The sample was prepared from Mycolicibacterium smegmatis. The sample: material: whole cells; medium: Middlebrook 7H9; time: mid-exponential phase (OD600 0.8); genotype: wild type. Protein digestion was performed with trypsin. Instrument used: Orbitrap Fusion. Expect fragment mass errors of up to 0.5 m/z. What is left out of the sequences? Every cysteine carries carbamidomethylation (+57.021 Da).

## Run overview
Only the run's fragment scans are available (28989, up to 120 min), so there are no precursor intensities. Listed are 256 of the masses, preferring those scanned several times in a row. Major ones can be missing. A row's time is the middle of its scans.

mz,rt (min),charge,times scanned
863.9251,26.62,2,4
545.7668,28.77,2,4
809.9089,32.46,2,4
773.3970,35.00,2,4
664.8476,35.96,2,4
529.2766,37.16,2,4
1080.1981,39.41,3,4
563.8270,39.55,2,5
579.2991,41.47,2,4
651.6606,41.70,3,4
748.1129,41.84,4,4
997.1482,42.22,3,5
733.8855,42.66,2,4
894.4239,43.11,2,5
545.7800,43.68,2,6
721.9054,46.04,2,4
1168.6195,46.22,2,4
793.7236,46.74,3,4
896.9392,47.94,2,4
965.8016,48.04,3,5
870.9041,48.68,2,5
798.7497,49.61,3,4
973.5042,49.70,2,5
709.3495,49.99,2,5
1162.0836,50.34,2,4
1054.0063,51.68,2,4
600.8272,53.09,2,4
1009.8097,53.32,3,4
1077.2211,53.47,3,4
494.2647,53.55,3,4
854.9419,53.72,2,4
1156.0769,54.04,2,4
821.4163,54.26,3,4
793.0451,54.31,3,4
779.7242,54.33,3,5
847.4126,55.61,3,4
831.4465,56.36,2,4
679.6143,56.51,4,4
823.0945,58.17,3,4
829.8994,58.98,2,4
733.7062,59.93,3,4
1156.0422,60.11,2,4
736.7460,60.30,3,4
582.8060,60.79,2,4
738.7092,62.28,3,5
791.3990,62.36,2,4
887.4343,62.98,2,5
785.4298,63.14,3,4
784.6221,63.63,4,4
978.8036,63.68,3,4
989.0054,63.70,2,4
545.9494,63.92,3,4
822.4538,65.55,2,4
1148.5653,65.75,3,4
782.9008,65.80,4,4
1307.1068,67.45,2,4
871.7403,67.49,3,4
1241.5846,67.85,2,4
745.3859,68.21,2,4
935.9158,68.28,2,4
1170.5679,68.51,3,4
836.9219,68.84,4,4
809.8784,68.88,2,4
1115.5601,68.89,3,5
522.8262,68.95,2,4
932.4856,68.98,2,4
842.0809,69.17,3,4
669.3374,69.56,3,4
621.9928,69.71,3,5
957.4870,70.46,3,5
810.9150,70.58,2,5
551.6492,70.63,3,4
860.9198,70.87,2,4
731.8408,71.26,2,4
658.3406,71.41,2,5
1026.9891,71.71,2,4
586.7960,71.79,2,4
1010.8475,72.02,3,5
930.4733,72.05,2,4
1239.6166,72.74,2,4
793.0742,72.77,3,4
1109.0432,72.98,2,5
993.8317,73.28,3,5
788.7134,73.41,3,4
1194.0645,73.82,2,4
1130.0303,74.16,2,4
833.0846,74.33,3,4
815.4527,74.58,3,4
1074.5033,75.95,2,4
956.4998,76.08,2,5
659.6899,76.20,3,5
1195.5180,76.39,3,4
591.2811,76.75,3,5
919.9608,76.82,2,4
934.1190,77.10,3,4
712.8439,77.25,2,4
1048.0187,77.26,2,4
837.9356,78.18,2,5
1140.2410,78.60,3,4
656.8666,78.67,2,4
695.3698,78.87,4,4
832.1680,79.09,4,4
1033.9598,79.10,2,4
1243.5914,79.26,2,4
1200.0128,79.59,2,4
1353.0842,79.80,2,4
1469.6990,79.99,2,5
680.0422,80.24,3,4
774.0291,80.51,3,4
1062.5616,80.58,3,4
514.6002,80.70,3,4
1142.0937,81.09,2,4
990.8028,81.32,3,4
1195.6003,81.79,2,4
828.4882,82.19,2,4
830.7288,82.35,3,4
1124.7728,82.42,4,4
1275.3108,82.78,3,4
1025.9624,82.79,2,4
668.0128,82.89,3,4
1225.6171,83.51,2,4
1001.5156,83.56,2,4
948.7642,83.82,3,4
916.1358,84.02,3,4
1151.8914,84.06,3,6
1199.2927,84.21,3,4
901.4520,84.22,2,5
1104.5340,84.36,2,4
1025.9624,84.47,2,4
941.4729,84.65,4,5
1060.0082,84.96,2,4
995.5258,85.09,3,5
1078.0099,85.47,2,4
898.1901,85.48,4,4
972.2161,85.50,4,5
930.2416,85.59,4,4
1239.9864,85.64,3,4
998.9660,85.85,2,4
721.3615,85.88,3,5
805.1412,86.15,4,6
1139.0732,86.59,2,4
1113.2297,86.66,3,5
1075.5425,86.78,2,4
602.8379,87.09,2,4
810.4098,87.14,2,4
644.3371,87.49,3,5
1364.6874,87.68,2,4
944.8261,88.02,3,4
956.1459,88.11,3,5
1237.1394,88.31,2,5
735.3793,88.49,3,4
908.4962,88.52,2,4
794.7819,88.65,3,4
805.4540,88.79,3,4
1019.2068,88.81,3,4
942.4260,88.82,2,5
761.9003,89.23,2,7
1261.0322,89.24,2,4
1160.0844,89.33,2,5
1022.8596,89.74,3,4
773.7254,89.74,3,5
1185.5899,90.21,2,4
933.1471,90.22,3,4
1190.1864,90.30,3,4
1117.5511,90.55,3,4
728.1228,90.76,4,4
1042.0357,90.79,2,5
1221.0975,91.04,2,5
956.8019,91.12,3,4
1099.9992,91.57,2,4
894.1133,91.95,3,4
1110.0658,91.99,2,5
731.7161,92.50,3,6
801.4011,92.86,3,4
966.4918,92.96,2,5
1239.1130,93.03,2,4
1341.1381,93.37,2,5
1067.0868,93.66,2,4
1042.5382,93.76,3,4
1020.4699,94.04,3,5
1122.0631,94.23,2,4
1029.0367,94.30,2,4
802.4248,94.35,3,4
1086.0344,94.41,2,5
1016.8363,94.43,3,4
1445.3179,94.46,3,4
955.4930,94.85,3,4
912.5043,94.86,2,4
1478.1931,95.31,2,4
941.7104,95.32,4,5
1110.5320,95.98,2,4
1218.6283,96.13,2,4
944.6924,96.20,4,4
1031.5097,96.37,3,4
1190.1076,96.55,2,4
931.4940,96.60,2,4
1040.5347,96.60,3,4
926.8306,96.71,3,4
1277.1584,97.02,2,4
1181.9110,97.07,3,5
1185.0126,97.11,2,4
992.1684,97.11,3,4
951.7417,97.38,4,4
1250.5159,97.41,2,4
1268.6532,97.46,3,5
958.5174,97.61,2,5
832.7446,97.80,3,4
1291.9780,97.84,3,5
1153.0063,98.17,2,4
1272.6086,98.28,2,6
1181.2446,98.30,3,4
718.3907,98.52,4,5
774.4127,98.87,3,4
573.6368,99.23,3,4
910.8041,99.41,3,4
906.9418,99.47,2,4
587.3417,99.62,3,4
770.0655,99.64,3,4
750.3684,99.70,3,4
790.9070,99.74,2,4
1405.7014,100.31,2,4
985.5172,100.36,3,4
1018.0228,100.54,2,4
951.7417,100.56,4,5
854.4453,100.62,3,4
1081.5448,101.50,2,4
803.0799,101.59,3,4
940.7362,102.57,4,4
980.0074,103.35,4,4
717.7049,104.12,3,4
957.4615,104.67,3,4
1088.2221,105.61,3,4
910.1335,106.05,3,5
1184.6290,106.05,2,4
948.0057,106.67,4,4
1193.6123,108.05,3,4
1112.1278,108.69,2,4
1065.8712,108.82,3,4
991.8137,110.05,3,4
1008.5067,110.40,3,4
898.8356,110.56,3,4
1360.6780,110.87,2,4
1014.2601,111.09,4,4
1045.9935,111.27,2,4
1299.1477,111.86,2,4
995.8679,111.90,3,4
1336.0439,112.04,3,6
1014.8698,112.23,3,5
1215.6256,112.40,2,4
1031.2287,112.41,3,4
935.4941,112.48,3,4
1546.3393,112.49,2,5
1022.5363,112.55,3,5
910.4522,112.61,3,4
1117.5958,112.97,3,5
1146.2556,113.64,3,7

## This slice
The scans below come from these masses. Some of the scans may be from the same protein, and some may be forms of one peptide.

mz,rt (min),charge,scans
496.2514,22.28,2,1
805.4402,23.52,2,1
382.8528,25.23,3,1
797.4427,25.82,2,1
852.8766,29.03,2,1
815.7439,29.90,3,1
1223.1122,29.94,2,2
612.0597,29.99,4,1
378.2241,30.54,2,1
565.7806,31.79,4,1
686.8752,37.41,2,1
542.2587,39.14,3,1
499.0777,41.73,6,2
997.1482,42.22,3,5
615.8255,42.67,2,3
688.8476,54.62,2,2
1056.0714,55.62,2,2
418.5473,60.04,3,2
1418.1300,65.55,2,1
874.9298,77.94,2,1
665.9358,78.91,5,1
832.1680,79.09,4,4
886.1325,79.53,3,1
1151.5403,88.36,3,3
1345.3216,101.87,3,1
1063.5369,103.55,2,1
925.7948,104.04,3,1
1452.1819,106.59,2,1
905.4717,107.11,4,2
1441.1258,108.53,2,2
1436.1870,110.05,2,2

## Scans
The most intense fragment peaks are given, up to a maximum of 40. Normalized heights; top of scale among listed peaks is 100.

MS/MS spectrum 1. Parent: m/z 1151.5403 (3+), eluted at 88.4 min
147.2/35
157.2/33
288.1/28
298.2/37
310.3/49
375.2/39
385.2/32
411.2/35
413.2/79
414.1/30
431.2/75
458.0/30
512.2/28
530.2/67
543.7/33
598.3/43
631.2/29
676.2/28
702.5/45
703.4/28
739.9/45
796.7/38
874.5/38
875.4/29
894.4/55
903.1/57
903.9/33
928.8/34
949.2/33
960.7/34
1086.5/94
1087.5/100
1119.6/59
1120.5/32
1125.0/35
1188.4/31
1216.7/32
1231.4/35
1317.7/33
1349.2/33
Putative peptide: EWDVLLHADRDGALVNLM(+15.99)NSTPDGDYQTYK
Match confidence: 90%
Also possible: none
Protein: Pyruvate dehydrogenase E1 component (aceE, A0R0B0)
Fragment annotation:
147.2 y1
310.3 y2
411.2 y3
702.5 y5
874.5 y7
1086.5 y9
543.7 y9 2+
1349.2 y24 2+
431.2 b3
530.2 b4
676.2 b11 2+
739.9 b13 2+
796.7 b14 2+
903.1 b16 2+
413.2 b3-H2O
512.2 b4-H2O
288.1 a2
414.1 b3-H2O iso1

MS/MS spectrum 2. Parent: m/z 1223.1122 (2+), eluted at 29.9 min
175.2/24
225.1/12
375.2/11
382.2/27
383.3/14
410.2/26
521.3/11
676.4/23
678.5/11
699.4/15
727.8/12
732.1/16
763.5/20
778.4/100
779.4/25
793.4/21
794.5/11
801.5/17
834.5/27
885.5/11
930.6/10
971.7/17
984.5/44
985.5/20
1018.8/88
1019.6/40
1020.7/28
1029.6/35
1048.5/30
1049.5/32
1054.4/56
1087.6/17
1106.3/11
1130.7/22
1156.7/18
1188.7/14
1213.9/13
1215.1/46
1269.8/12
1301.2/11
Putative peptide: GKSHPGGGDHVFIQGHASPGIYAR
Match confidence: 99%
Also possible: none
Protein: Pyruvate dehydrogenase E1 component (aceE, A0R0B0)
Fragment annotation:
175.2 y1
676.4 y6
763.5 y7
834.5 y8
971.7 y9
1156.7 y11
1269.8 y12
1018.8 y20 2+
1130.7 y22 2+
410.2 b4
678.5 b8
793.4 b9
930.6 b10
1029.6 b11
885.5 b18 2+
794.5 b9 iso1

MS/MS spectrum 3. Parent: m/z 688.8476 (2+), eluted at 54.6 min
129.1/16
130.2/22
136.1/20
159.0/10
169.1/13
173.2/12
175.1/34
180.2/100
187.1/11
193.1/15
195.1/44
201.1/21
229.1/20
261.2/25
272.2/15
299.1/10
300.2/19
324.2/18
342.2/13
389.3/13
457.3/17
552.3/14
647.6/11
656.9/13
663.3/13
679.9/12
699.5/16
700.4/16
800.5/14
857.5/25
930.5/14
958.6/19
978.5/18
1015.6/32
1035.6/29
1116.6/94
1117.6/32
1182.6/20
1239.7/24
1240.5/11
Putative peptide: IM(+15.99)TGTGTFYTLR
Match confidence: 99%
Also possible: none
Protein: Primosomal protein (MSMEI_1644, I7G4K7)
Fragment annotation:
175.1 y1
389.3 y3
552.3 y4
699.5 y5
800.5 y6
857.5 y7
958.6 y8
1015.6 y9
1116.6 y10
261.2 b2
679.9 p-H2O 2+
136.1 Y immonium
1117.6 y10 iso1

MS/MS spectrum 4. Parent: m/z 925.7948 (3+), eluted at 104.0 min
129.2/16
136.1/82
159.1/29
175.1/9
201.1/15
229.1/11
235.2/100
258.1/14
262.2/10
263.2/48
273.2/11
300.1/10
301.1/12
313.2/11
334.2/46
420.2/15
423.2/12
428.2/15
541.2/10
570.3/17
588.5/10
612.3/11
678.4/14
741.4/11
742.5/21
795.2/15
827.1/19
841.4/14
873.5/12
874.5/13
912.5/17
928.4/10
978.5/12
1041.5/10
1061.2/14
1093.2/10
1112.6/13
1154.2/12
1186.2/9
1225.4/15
Putative peptide: YVAAWNSAFLPSKDLAEAVTAM(+15.99)FEK
Match confidence: 99%
Also possible: none
Protein: Delta3,5-delta2,4-dienoyl-CoA isomerase (MSMEG_6353, A0R5Y0)
Fragment annotation:
423.2 y3
570.3 y4
742.5 y6
841.4 y7
912.5 y8
1041.5 y9
1112.6 y10
827.1 y15 2+
1093.2 y20 2+
1186.2 y21 2+
263.2 b2
334.2 b3
129.2 y1-H2O
258.1 y2-H2O
874.5 y16-H2O 2+
235.2 a2
136.1 Y immonium
159.1 W immonium

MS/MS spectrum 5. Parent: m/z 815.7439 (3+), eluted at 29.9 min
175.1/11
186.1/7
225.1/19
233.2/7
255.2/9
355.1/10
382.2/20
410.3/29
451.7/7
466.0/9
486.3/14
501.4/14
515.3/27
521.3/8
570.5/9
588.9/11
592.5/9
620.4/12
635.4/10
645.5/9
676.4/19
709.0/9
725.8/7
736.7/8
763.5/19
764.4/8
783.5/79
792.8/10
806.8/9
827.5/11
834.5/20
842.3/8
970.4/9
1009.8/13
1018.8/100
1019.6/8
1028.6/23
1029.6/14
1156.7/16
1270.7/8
The same neutral mass as scan 2, at another charge and at about the same time. Shared peaks include scan 2's b4, y1, y6, y7, y8, y11 and y20 2+.
Putative peptide: GKSHPGGGDHVFIQGHASPGIYAR
Match confidence: 99%
Also possible: none
Protein: Pyruvate dehydrogenase E1 component (aceE, A0R0B0)
Fragment annotation:
175.1 y1
676.4 y6
763.5 y7
834.5 y8
1028.6 y10
1156.7 y11
635.4 y12 2+
709.0 y13 2+
970.4 y19 2+
1018.8 y20 2+
186.1 b2
410.3 b4
466.0 b10 2+
588.9 b12 2+
645.5 b13 2+
806.8 b16 2+
842.3 b17 2+
255.2 b3-H2O
382.2 a4 or y7 2+
764.4 y7 iso1

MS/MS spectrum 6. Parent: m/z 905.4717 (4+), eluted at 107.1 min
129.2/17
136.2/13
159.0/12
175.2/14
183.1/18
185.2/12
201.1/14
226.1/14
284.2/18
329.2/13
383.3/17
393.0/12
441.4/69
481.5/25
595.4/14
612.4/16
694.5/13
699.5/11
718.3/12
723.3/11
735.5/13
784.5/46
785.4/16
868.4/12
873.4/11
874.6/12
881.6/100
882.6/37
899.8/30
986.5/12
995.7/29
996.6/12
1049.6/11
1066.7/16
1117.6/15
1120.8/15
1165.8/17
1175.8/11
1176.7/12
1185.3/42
Putative peptide: IGLVNDVYDDAEASLAAAHATAAEIAANPPLTVAGVK
Match confidence: 90%
Also possible: none
Protein: Delta3,5-delta2,4-dienoyl-CoA isomerase (MSMEG_6353, A0R5Y0)
Fragment annotation:
784.5 y8
393.0 y8 2+
881.6 y9
441.4 y9 2+
995.7 y10
1066.7 y11
284.2 b3
383.3 b4
612.4 b6
874.6 b8
1049.6 b21 2+
1120.8 b23 2+
1185.3 b24 2+
129.2 y1-H2O
595.4 b6-NH3
694.5 b7-NH3
136.2 Y immonium
785.4 y8 iso1
882.6 y9 iso1
996.6 y10 iso1

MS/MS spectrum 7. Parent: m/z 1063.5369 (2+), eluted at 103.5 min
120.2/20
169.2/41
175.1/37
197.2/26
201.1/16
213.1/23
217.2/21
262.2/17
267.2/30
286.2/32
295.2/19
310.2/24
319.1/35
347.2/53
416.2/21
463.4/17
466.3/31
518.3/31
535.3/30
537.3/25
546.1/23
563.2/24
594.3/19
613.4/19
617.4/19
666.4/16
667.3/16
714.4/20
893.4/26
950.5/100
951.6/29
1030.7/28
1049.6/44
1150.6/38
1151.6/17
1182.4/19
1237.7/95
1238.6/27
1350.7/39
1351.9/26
Putative peptide: FFNGNPVLSTVGGGIEAFSGR
Match confidence: 99%
Also possible: none
Protein: Primosomal protein (MSMEI_1644, I7G4K7)
Fragment annotation:
175.1 y1
319.1 y3
537.3 y5
666.4 y6
893.4 y9
950.5 y10
1049.6 y11
1150.6 y12
1237.7 y13
1350.7 y14
295.2 b2
563.2 b5-NH3
267.2 a2
466.3 y4 or b4
951.6 y10 iso1
1151.6 y12 iso1
1238.6 y13 iso1
1351.9 y14 iso1

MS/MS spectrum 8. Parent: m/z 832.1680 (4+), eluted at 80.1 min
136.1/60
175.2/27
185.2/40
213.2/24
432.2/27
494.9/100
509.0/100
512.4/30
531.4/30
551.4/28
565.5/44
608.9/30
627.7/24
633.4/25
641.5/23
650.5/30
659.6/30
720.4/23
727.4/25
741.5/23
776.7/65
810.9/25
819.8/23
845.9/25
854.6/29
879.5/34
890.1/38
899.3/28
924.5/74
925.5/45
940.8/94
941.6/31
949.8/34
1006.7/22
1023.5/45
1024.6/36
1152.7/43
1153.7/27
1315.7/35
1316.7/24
Putative peptide: AQRPGVGVGGHISTYASSATLYEVGFNHFFR
Match confidence: 99%
Also possible: none
Protein: Pyruvate dehydrogenase E1 component (aceE, A0R0B0)
Fragment annotation:
175.2 y1
720.4 y5
924.5 y7
1023.5 y8
512.4 y8 2+
1152.7 y9
1315.7 y10
879.5 b10
509.0 b11 2+
565.5 b12 2+
608.9 b13 2+
659.6 b14 2+
776.7 b16 2+
819.8 b17 2+
899.3 b19 2+
949.8 b20 2+
633.4 b20 3+
810.9 b17-H2O 2+
890.1 b19-H2O 2+
854.6 b18-H2O 2+ or y23 3+
136.1 Y immonium
925.5 y7 iso1
1024.6 y8 iso1
1153.7 y9 iso1
1316.7 y10 iso1

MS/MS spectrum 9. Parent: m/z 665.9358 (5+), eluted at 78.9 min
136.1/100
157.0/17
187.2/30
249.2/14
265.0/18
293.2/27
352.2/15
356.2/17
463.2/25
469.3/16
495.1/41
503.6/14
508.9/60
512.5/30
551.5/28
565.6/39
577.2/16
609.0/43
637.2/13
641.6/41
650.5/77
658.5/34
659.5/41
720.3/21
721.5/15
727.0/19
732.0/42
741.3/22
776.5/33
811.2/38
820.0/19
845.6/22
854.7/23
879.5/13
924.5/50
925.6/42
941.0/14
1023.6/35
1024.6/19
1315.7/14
The same neutral mass as scan 8, in a different charge state. The peaks in common include that scan's b14 2+, b16 2+, b17 2+, y5, y7, y8, y8 2+ and y10.
Putative peptide: AQRPGVGVGGHISTYASSATLYEVGFNHFFR
Match confidence: 99%
Also possible: none
Protein: Pyruvate dehydrogenase E1 component (aceE, A0R0B0)
Fragment annotation:
469.3 y3
720.3 y5
924.5 y7
463.2 y7 2+
1023.6 y8
512.5 y8 2+
577.2 y9 2+
1315.7 y10
658.5 y10 2+
356.2 b3
879.5 b10
508.9 b11 2+
565.6 b12 2+
609.0 b13 2+
659.5 b14 2+
741.3 b15 2+
776.5 b16 2+
820.0 b17 2+
157.0 y1-H2O
732.0 b15-H2O 2+
854.7 y23 3+ or b18-H2O 2+
136.1 Y immonium
1024.6 y8 iso1

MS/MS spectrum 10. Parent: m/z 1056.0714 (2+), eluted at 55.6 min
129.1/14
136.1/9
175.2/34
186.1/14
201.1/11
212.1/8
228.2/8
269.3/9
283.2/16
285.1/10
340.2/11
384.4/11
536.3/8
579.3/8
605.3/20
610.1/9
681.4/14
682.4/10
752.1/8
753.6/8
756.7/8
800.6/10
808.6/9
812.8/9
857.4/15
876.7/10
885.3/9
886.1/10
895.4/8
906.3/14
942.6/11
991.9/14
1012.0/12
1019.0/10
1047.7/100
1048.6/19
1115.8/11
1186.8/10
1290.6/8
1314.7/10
Putative peptide: EVLGPNAVQAGSLNRPGYLR
Match confidence: 90%
Also possible: none
Protein: Alanine--tRNA ligase (alaS, A0QWQ4)
Fragment annotation:
175.2 y1
605.3 y5
808.6 y15 2+
991.9 y19 2+
610.1 b6
681.4 b7
1314.7 y12-NH3
876.7 y17-H2O 2+
212.1 b2-NH3
201.1 a2
857.4 y7-H2O or y16 2+
136.1 Y immonium

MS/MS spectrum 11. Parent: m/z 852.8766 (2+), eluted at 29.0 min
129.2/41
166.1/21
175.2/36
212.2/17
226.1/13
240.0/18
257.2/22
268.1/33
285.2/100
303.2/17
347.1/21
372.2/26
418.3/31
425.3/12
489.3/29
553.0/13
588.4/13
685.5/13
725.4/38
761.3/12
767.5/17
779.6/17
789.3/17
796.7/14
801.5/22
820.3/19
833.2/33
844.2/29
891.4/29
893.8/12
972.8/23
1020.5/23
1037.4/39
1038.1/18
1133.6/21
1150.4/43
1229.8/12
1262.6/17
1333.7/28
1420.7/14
Putative peptide: FHSAELEAASEDNER
Match confidence: 99%
Also possible: none
Protein: Phosphatidylserine decarboxylase proenzyme (psd, A0QQS6)
Fragment annotation:
175.2 y1
418.3 y3
820.3 y7
891.4 y8
1020.5 y9
1133.6 y10
1262.6 y11
1333.7 y12
1420.7 y13
779.6 y14 2+
285.2 b2
372.2 b3
685.5 b6
425.3 b4-H2O
257.2 a2
844.2 p-H2O 2+

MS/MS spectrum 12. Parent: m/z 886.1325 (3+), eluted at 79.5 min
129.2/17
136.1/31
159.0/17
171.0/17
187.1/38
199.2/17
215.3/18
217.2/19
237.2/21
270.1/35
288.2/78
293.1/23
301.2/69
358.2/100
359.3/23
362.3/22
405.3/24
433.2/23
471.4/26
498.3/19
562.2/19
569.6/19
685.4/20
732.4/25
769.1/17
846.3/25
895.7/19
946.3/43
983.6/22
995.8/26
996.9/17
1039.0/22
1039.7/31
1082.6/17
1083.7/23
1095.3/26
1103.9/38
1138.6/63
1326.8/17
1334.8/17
Putative peptide: ADTYESVTVEVKDHVAQVTLIGPGK
Match confidence: 99%
Also possible: none
Protein: Delta3,5-delta2,4-dienoyl-CoA isomerase (MSMEG_6353, A0R5Y0)
Fragment annotation:
301.2 y3
358.2 y4
471.4 y5
685.4 y7
983.6 y10
1082.6 y11
1334.8 y13
846.3 y16 2+
895.7 y17 2+
946.3 y18 2+
995.8 y19 2+
1039.0 y20 2+
1103.9 y21 2+
187.1 b2
288.2 b3
129.2 y1-H2O
270.1 b3-H2O
433.2 b4-H2O
562.2 b5-H2O
159.0 a2
136.1 Y immonium
359.3 y4 iso1

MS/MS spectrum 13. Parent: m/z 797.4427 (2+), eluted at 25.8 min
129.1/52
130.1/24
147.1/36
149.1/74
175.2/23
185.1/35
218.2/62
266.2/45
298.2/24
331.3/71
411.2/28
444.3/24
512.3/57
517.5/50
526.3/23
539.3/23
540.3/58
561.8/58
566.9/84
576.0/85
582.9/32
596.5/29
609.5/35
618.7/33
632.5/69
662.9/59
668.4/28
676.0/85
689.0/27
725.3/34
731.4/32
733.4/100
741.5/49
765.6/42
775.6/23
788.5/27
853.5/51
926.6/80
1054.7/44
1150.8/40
Putative peptide: AAMEHKGQPTVILAK
Match confidence: 99%
Also possible: none
Protein: Pyruvate dehydrogenase E1 component (aceE, A0R0B0)
Fragment annotation:
147.1 y1
218.2 y2
331.3 y3
444.3 y4
741.5 y7
926.6 y9
1054.7 y10
596.5 y11 2+
540.3 b5
668.4 b6
725.3 b7
853.5 b8
1150.8 b11
576.0 b11 2+
632.5 b12 2+
689.0 b13 2+
129.1 y1-H2O
512.3 a5
526.3 b10 2+ or y5-NH3
788.5 p-H2O 2+

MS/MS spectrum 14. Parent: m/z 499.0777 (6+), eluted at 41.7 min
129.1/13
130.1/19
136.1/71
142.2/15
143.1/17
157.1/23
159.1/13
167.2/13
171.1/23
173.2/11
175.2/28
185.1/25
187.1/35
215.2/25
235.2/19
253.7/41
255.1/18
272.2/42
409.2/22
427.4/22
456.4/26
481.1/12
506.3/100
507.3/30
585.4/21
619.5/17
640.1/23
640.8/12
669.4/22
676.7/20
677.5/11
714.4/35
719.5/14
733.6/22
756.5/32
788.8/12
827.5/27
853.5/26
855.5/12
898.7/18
Putative peptide: LTTDQLDGFRQEHSHSGGGLPSYPHPR
Match confidence: 90%
Also possible: none
Protein: Pyruvate dehydrogenase E1 component (aceE, A0R0B0)
Fragment annotation:
175.2 y1
272.2 y2
409.2 y3
506.3 y4
253.7 y4 2+
669.4 y5
756.5 y6
853.5 y7
427.4 y7 2+
215.2 b2
157.1 y1-H2O
827.5 b8-NH3
187.1 a2
136.1 Y immonium
507.3 y4 iso1

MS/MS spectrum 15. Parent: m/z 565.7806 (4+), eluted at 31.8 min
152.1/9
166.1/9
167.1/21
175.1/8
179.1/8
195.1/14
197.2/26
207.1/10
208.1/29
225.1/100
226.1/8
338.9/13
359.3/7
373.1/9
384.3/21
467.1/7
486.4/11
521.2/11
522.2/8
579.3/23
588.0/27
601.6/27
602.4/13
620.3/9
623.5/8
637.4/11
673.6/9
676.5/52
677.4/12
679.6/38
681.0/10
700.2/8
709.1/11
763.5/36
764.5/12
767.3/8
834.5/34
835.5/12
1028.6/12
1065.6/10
Against scan 2, this peptide measures about 185.12 Da lighter. The peaks in common include scan 2's y1, y6, y7 and y8. Moved by the same mass: scan 2's b4 to 225.1 (b2 here).
Putative peptide: SHPGGGDHVFIQGHASPGIYAR
Match confidence: 99%
Also possible: none
Protein: Pyruvate dehydrogenase E1 component (aceE, A0R0B0)
Fragment annotation:
175.1 y1
579.3 y5
676.5 y6
338.9 y6 2+
763.5 y7
834.5 y8
486.4 y9 2+
1028.6 y10
709.1 y13 2+
679.6 y20 3+
225.1 b2
373.1 b8 2+
467.1 y13-H2O 3+
207.1 b2-H2O
197.2 a2
677.4 y6 iso1
764.5 y7 iso1
835.5 y8 iso1

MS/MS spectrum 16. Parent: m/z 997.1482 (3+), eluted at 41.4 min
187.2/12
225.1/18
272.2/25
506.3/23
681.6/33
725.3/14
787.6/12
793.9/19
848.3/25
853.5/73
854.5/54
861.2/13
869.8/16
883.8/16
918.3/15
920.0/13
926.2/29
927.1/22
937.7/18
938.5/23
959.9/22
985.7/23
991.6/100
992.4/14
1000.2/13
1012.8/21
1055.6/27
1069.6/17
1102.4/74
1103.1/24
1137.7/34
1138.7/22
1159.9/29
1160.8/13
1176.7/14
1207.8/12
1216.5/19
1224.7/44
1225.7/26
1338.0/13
Same neutral mass as scan 14, in a different charge state and at about the same time. Shared peaks include scan 14's y2, y4 and y7.
Putative peptide: LTTDQLDGFRQEHSHSGGGLPSYPHPR
Match confidence: 99%
Also possible: none
Protein: Pyruvate dehydrogenase E1 component (aceE, A0R0B0)
Fragment annotation:
272.2 y2
506.3 y4
853.5 y7
1137.7 y11
1224.7 y12
681.6 y13 2+
725.3 y14 2+
1000.2 y18 2+
1102.4 y20 2+
1159.9 y21 2+
1216.5 y22 2+
1338.0 y24 2+
926.2 y25 3+
959.9 y26 3+
787.6 b7
883.8 b15 2+
1012.8 b19 2+
861.2 b24 3+
187.2 a2
1138.7 y11 iso1
1225.7 y12 iso1

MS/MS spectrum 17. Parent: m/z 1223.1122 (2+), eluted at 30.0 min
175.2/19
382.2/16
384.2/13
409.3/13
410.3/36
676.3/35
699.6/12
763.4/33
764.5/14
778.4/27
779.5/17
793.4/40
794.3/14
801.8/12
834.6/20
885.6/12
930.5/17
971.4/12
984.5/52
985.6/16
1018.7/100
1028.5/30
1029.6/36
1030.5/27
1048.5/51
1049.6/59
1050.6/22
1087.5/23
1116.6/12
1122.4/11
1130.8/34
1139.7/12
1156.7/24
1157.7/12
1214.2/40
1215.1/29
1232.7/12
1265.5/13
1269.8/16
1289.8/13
Same precursor as scan 2 and at about the same time. The peaks in common include that scan's y6, y7, y8, y9, y11, y12, y20 2+ and y22 2+.
Putative peptide: GKSHPGGGDHVFIQGHASPGIYAR
Match confidence: 99%
Also possible: none
Protein: Pyruvate dehydrogenase E1 component (aceE, A0R0B0)
Fragment annotation:
175.2 y1
409.3 y3
676.3 y6
763.4 y7
834.6 y8
971.4 y9
1028.5 y10
1156.7 y11
1269.8 y12
1018.7 y20 2+
1087.5 y21 2+
1130.8 y22 2+
410.3 b4
793.4 b9
930.5 b10
1029.6 b11
1289.8 b13
885.6 b18 2+
1139.7 y11-NH3
382.2 a4
1214.2 p-H2O 2+
764.5 y7 iso1
794.3 b9 iso1
1030.5 b11 iso1
1157.7 y11 iso1

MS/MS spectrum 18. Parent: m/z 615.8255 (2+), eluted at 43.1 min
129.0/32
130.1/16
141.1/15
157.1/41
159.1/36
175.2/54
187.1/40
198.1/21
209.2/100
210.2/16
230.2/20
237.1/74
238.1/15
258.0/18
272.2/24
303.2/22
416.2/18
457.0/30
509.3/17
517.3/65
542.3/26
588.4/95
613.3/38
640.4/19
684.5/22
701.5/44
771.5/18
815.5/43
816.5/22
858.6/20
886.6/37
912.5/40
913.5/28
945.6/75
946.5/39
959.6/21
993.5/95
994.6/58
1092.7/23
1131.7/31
Putative peptide: VGDGSNLATLAGR
Match confidence: 99%
Also possible: none
Protein: Roadblock/LC7 domain protein (MSMEG_1638, A0QSX7)
Fragment annotation:
175.2 y1
303.2 y3
517.3 y5
588.4 y6
701.5 y7
815.5 y8
959.6 y10
1131.7 y12
157.1 b2
272.2 b3
684.5 y7-NH3
129.0 a2
416.2 b5 or y4
816.5 y8 iso1

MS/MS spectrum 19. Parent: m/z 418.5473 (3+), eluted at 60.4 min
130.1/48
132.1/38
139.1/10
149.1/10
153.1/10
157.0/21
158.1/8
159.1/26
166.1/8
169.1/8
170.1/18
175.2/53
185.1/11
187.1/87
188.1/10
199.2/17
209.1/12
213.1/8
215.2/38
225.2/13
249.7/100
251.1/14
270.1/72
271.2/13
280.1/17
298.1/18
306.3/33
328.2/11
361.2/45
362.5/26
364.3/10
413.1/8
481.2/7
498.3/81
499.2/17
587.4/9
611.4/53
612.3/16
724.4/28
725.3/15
Putative peptide: EWDVLLHADR
Match confidence: 99%
Also possible: none
Protein: Pyruvate dehydrogenase E1 component (aceE, A0R0B0)
Fragment annotation:
175.2 y1
361.2 y3
498.3 y4
249.7 y4 2+
611.4 y5
306.3 y5 2+
724.4 y6
481.2 y4-NH3
298.1 b2-H2O
159.1 W immonium
499.2 y4 iso1
612.3 y5 iso1
725.3 y6 iso1

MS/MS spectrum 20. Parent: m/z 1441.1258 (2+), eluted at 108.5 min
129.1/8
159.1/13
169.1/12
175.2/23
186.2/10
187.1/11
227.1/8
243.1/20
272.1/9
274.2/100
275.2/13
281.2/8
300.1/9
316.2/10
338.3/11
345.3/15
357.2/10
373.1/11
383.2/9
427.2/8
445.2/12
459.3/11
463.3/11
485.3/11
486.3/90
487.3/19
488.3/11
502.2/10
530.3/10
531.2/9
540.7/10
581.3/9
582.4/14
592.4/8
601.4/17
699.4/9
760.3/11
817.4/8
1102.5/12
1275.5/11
Putative peptide: GNAMGPAFWEEMPDVFGTLDDDPDVR
Match confidence: 60%
Also possible: none
Protein: Delta3,5-delta2,4-dienoyl-CoA isomerase (MSMEG_6353, A0R5Y0), if the peptide is right
Fragment annotation:
175.2 y1
274.2 y2
486.3 y4
601.4 y5
1102.5 y10
243.1 b3
699.4 y6-NH3
357.2 b4-NH3
581.3 b7-H2O
582.4 b7-NH3
159.1 W immonium
487.3 y4 iso1

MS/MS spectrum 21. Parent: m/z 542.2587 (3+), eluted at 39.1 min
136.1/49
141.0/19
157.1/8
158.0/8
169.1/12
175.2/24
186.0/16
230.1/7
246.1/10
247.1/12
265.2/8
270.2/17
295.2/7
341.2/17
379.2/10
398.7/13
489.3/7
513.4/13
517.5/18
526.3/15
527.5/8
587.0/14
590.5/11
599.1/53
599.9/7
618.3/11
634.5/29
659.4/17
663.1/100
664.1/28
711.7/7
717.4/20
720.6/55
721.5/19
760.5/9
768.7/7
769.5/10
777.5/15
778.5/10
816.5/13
Putative peptide: ANDGAYVRDHFFGR
Match confidence: 99%
Also possible: none
Protein: Pyruvate dehydrogenase E1 component (aceE, A0R0B0)
Fragment annotation:
175.2 y1
379.2 y3
526.3 y4
517.5 y8 2+
599.1 y9 2+
634.5 y10 2+
720.6 y12 2+
777.5 y13 2+
186.0 b2
157.1 y1-H2O
169.1 b2-NH3
341.2 b4-NH3
158.0 a2 or y1-NH3
663.1 y11 2+ or y5
136.1 Y immonium

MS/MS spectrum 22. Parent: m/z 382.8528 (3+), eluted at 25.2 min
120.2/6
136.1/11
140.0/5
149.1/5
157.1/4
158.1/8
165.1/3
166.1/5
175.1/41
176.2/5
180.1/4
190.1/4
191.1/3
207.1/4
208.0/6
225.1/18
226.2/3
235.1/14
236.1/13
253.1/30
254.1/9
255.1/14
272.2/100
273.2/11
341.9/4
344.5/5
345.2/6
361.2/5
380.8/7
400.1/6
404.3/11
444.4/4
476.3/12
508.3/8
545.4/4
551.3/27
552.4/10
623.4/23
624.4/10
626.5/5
Putative peptide: DHFFGRDPR
Match confidence: 99%
Also possible: none
Protein: Pyruvate dehydrogenase E1 component (aceE, A0R0B0)
Fragment annotation:
175.1 y1
253.1 b2
400.1 b3
380.8 b6 2+
157.1 y1-H2O
158.1 y1-NH3
255.1 y2-NH3
235.1 b2-H2O
225.1 a2
272.2 y2 or y4 2+
120.2 F immonium

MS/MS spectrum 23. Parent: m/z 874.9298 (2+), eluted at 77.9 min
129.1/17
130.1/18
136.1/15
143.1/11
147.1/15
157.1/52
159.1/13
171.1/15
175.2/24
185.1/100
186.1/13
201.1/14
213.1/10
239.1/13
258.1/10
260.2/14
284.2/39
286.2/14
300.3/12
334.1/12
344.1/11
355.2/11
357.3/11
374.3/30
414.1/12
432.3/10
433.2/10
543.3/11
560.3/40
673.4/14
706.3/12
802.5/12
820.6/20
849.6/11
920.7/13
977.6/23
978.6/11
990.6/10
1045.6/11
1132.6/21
Putative peptide: ALVADM(+15.99)SDQEIWNLK
Match confidence: 99%
Also possible: none
Protein: Pyruvate dehydrogenase E1 component (aceE, A0R0B0)
Fragment annotation:
147.1 y1
260.2 y2
374.3 y3
560.3 y4
673.4 y5
802.5 y6
1045.6 y8
1132.6 y9
185.1 b2
284.2 b3
355.2 b4
129.1 y1-H2O
130.1 y1-NH3
357.3 y3-NH3
543.3 y4-NH3
157.1 a2
159.1 W immonium

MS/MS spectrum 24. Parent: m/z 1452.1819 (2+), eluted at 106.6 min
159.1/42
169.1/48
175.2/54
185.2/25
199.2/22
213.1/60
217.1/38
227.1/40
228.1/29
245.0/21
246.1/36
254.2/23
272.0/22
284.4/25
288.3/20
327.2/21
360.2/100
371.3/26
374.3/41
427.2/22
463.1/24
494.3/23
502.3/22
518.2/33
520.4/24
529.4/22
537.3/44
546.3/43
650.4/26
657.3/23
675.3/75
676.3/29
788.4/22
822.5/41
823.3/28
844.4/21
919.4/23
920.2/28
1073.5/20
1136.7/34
Putative peptide: LMPDFWEFPTVSM(+15.99)GLGPM(+15.99)NAIYQAR
Match confidence: 90%
Also possible: none
Protein: Pyruvate dehydrogenase E1 component (aceE, A0R0B0)
Fragment annotation:
175.2 y1
246.1 y2
374.3 y3
537.3 y4
650.4 y5
1136.7 y10
245.0 b2
919.4 b7
520.4 y4-NH3
227.1 b2-H2O
217.1 a2
159.1 W immonium

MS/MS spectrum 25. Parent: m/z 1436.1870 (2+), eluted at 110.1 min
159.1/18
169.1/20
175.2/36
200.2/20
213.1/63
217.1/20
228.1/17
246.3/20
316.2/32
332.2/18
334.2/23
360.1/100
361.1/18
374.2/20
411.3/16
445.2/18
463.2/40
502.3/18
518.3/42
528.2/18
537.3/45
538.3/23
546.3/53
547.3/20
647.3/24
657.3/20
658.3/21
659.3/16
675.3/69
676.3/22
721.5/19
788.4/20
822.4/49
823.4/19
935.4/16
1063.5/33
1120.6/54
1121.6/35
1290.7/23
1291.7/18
Relative to scan 24, the neutral mass is about 31.99 Da lighter. The peaks in common include that scan's y1, y2, y3 and y4.
Putative peptide: LMPDFWEFPTVSMGLGPMNAIYQAR
Match confidence: 90%
Also possible: none
Protein: Pyruvate dehydrogenase E1 component (aceE, A0R0B0)
Fragment annotation:
175.2 y1
246.3 y2
374.2 y3
537.3 y4
721.5 y6
1063.5 y9
1120.6 y10
1290.7 y12
228.1 y2-H2O
217.1 a2
159.1 W immonium
1121.6 y10 iso1
1291.7 y12 iso1

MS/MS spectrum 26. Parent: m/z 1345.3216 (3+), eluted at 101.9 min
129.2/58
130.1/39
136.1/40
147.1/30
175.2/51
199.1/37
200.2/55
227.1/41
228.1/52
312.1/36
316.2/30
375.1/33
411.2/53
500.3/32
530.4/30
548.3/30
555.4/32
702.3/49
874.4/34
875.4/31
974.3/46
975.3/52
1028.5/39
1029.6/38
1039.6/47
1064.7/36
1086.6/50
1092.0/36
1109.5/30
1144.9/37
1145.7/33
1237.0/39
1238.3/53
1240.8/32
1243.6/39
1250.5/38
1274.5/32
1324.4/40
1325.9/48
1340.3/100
Compared with scan 1, the neutral mass is about 581.34 Da heavier. Shared peaks include that scan's y1, y3, y5 and y7.
Putative peptide: VVWGREWDVLLHADRDGALVNLMNSTPDGDYQTYK
Match confidence: 90%
Also possible: none
Protein: Pyruvate dehydrogenase E1 component (aceE, A0R0B0)
Fragment annotation:
147.1 y1
411.2 y3
702.3 y5
874.4 y7
1274.5 y11
1237.0 y22 2+
199.1 b2
1028.5 b8
1144.9 b20 2+
129.2 y1-H2O
1109.5 b9-H2O
136.1 Y immonium

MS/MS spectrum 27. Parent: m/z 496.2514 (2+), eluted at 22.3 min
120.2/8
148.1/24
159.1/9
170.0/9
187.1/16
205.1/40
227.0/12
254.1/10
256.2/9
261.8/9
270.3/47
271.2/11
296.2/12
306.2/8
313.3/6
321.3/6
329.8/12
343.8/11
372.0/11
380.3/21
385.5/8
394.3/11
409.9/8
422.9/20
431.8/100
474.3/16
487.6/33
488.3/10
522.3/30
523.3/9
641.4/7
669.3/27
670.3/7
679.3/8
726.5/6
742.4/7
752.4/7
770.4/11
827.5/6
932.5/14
Putative peptide: RRPEFTGE
Match confidence: 99%
Also possible: none
Protein: Delta3,5-delta2,4-dienoyl-CoA isomerase (MSMEG_6353, A0R5Y0)
Fragment annotation:
148.1 y1
205.1 y2
306.2 y3
679.3 y6
313.3 b2
270.3 b4 2+
343.8 b5 2+
394.3 b6 2+
422.9 b7 2+
187.1 y2-H2O
296.2 b2-NH3
522.3 b4-NH3
669.3 b5-NH3
770.4 b6-NH3
827.5 b7-NH3
487.6 p-H2O 2+
120.2 F immonium
523.3 b4-NH3 iso1
670.3 b5-NH3 iso1

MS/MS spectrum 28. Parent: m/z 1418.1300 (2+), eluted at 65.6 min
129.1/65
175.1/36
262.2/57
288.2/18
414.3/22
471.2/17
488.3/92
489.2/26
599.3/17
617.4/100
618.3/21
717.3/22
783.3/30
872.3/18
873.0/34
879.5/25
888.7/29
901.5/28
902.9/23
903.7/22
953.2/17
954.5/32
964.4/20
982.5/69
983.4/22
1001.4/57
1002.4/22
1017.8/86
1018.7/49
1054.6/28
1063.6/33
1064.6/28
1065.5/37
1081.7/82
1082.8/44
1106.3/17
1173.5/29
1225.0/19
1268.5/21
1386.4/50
Putative peptide: GIKDTSDQHVWAFLGDGEM(+15.99)DEPESR
Match confidence: 90%
Also possible: none
Protein: Pyruvate dehydrogenase E1 component (aceE, A0R0B0)
Fragment annotation:
175.1 y1
262.2 y2
488.3 y4
617.4 y5
879.5 y7
1065.5 y9
414.3 b4
717.3 b7
982.5 b9
1081.7 b10
471.2 y4-NH3
599.3 y5-H2O
964.4 b9-H2O
1063.6 b10-H2O
954.5 a9
489.2 y4 iso1
618.3 y5 iso1
983.4 b9 iso1
1082.8 b10 iso1

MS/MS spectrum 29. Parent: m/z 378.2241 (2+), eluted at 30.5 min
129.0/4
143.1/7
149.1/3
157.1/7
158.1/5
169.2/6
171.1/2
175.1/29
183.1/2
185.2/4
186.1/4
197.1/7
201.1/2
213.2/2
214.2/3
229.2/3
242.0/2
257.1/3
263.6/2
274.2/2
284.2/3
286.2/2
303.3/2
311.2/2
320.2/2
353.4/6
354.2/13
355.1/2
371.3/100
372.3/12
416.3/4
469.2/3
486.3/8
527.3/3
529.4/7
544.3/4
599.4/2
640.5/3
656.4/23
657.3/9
Putative peptide: VGIDPVR
Match confidence: 99%
Also possible: none
Protein: Primosomal protein (MSMEI_1644, I7G4K7)
Fragment annotation:
175.1 y1
274.2 y2
371.3 y3
486.3 y4
599.4 y5
656.4 y6
257.1 y2-NH3
354.2 y3-NH3
469.2 y4-NH3
129.0 a2
355.1 y3-NH3 iso1
372.3 y3 iso1
657.3 y6 iso1

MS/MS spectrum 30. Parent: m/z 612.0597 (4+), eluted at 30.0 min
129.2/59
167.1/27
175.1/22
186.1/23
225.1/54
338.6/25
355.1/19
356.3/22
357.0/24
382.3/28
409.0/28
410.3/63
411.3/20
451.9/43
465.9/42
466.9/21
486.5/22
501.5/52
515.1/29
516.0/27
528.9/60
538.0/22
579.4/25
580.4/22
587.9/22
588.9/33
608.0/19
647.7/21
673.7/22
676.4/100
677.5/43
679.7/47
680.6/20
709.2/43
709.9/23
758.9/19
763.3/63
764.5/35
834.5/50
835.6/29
The same neutral mass as scan 2, in a different charge state and at about the same time. Shared peaks include scan 2's b4, y1, y6, y7 and y8.
Putative peptide: GKSHPGGGDHVFIQGHASPGIYAR
Match confidence: 99%
Also possible: none
Protein: Pyruvate dehydrogenase E1 component (aceE, A0R0B0)
Fragment annotation:
175.1 y1
579.4 y5
676.4 y6
338.6 y6 2+
763.3 y7
834.5 y8
186.1 b2
410.3 b4
465.9 b10 2+
588.9 b12 2+
538.0 b16 3+
382.3 y7 2+ or a4
486.5 y9 2+ or b15-H2O 3+
515.1 y10 2+ or b11 2+
679.7 y20 3+ or b21 3+
709.2 y13 2+ or b14 2+
411.3 b4 iso1
677.5 y6 iso1
764.5 y7 iso1
835.6 y8 iso1

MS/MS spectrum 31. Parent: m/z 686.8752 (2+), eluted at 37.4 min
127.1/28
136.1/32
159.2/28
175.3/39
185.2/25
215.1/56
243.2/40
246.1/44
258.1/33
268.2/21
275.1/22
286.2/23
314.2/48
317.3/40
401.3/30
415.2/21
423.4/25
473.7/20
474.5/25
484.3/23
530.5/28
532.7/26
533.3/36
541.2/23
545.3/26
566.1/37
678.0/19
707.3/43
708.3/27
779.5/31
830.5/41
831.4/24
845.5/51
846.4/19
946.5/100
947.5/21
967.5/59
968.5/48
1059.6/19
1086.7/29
Putative peptide: ELALTGKDIDAAR
Match confidence: 99%
Also possible: none
Protein: Delta3,5-delta2,4-dienoyl-CoA isomerase (MSMEG_6353, A0R5Y0)
Fragment annotation:
175.3 y1
246.1 y2
317.3 y3
545.3 y5
845.5 y8
423.4 y8 2+
946.5 y9
473.7 y9 2+
1059.6 y10
530.5 y10 2+
566.1 y11 2+
243.2 b2
314.2 b3
215.1 a2
286.2 a3
678.0 p-H2O 2+
846.4 y8 iso1
947.5 y9 iso1

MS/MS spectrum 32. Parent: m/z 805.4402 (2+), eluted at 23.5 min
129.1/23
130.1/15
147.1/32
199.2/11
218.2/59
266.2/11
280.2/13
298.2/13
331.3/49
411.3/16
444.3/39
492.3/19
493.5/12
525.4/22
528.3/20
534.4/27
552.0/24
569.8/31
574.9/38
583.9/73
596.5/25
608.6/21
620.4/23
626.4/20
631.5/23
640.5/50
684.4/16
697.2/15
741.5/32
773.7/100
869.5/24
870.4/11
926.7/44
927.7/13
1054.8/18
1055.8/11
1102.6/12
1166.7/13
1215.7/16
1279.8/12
Against scan 13, the neutral mass is about 16.00 Da heavier. Recurring here: scan 13's y1, y2, y3, y4, y7, y9, y10 and y11 2+. Shifted by that mass, divided by the ion's charge: that scan's b6 to 684.4, b11 to 1166.7, b11 2+ to 583.9, b12 2+ to 640.5, b13 2+ to 697.2.
Putative peptide: AAM(+15.99)EHKGQPTVILAK
Match confidence: 99%
Also possible: none
Protein: Pyruvate dehydrogenase E1 component (aceE, A0R0B0)
Fragment annotation:
147.1 y1
218.2 y2
331.3 y3
444.3 y4
741.5 y7
926.7 y9
1054.8 y10
596.5 y11 2+
684.4 b6
534.4 b10 2+
1166.7 b11
583.9 b11 2+
1279.8 b12
640.5 b12 2+
697.2 b13 2+
129.1 y1-H2O
626.4 y6-H2O
528.3 a5 or y10 2+
869.5 b8 or y8
927.7 y9 iso1
1055.8 y10 iso1

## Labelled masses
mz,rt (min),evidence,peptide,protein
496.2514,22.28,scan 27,RRPEFTGE,"Delta3,5-delta2,4-dienoyl-CoA isomerase (A0R5Y0)"
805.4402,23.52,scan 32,AAM(+15.99)EHKGQPTVILAK,aceE
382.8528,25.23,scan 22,DHFFGRDPR,aceE
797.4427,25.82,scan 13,AAMEHKGQPTVILAK,aceE
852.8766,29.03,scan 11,FHSAELEAASEDNER,psd
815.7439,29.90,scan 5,GKSHPGGGDHVFIQGHASPGIYAR,aceE
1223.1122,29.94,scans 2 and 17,GKSHPGGGDHVFIQGHASPGIYAR,aceE
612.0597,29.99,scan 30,GKSHPGGGDHVFIQGHASPGIYAR,aceE
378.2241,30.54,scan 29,VGIDPVR,Primosomal protein (I7G4K7)
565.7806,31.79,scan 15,SHPGGGDHVFIQGHASPGIYAR,aceE
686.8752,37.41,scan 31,ELALTGKDIDAAR,"Delta3,5-delta2,4-dienoyl-CoA isomerase (A0R5Y0)"
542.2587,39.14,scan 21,ANDGAYVRDHFFGR,aceE
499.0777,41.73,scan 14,LTTDQLDGFRQEHSHSGGGLPSYPHPR,aceE
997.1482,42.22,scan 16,LTTDQLDGFRQEHSHSGGGLPSYPHPR,aceE
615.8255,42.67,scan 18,VGDGSNLATLAGR,Roadblock/LC7 domain protein (A0QSX7)
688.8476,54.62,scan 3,IM(+15.99)TGTGTFYTLR,Primosomal protein (I7G4K7)
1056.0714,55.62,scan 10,EVLGPNAVQAGSLNRPGYLR,alaS
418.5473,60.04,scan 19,EWDVLLHADR,aceE
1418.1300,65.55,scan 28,GIKDTSDQHVWAFLGDGEM(+15.99)DEPESR,aceE
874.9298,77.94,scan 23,ALVADM(+15.99)SDQEIWNLK,aceE
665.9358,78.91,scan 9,AQRPGVGVGGHISTYASSATLYEVGFNHFFR,aceE
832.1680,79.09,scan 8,AQRPGVGVGGHISTYASSATLYEVGFNHFFR,aceE
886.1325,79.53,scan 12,ADTYESVTVEVKDHVAQVTLIGPGK,"Delta3,5-delta2,4-dienoyl-CoA isomerase (A0R5Y0)"
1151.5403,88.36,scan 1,EWDVLLHADRDGALVNLM(+15.99)NSTPDGDYQTYK,aceE
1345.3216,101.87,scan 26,VVWGREWDVLLHADRDGALVNLMNSTPDGDYQTYK,aceE
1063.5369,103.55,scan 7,FFNGNPVLSTVGGGIEAFSGR,Primosomal protein (I7G4K7)
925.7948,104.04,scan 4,YVAAWNSAFLPSKDLAEAVTAM(+15.99)FEK,"Delta3,5-delta2,4-dienoyl-CoA isomerase (A0R5Y0)"
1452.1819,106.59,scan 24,LMPDFWEFPTVSM(+15.99)GLGPM(+15.99)NAIYQAR,aceE
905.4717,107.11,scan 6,IGLVNDVYDDAEASLAAAHATAAEIAANPPLTVAGVK,"Delta3,5-delta2,4-dienoyl-CoA isomerase (A0R5Y0)"
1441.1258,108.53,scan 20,GNAMGPAFWEEMPDVFGTLDDDPDVR (uncertain),"Delta3,5-delta2,4-dienoyl-CoA isomerase (A0R5Y0), if the peptide is right"
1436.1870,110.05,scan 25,LMPDFWEFPTVSMGLGPMNAIYQAR,aceE

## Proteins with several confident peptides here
- Scans 1, 2, 5, 8, 9, 13, 14, 15, 16, 17, 19, 21, 22, 23, 24, 25, 26, 28, 30 and 32: 13 peptides of Pyruvate dehydrogenase E1 component (aceE, A0R0B0). These scans cover residues 124-178, 185-236, 245-269, 322-373, 376-390 and 405-419 of its 929 residues.
- Scans 3, 7 and 29: 3 peptides of Primosomal protein (MSMEI_1644, I7G4K7). These scans cover residues 131-151 and 257-275 of its 431 residues.
- Scans 4, 6, 12, 27 and 31: 5 peptides of Delta3,5-delta2,4-dienoyl-CoA isomerase (MSMEG_6353, A0R5Y0). These scans cover residues 2-26, 170-182, 186-222 and 239-271 of its 271 residues. Scan 20 may belong here too.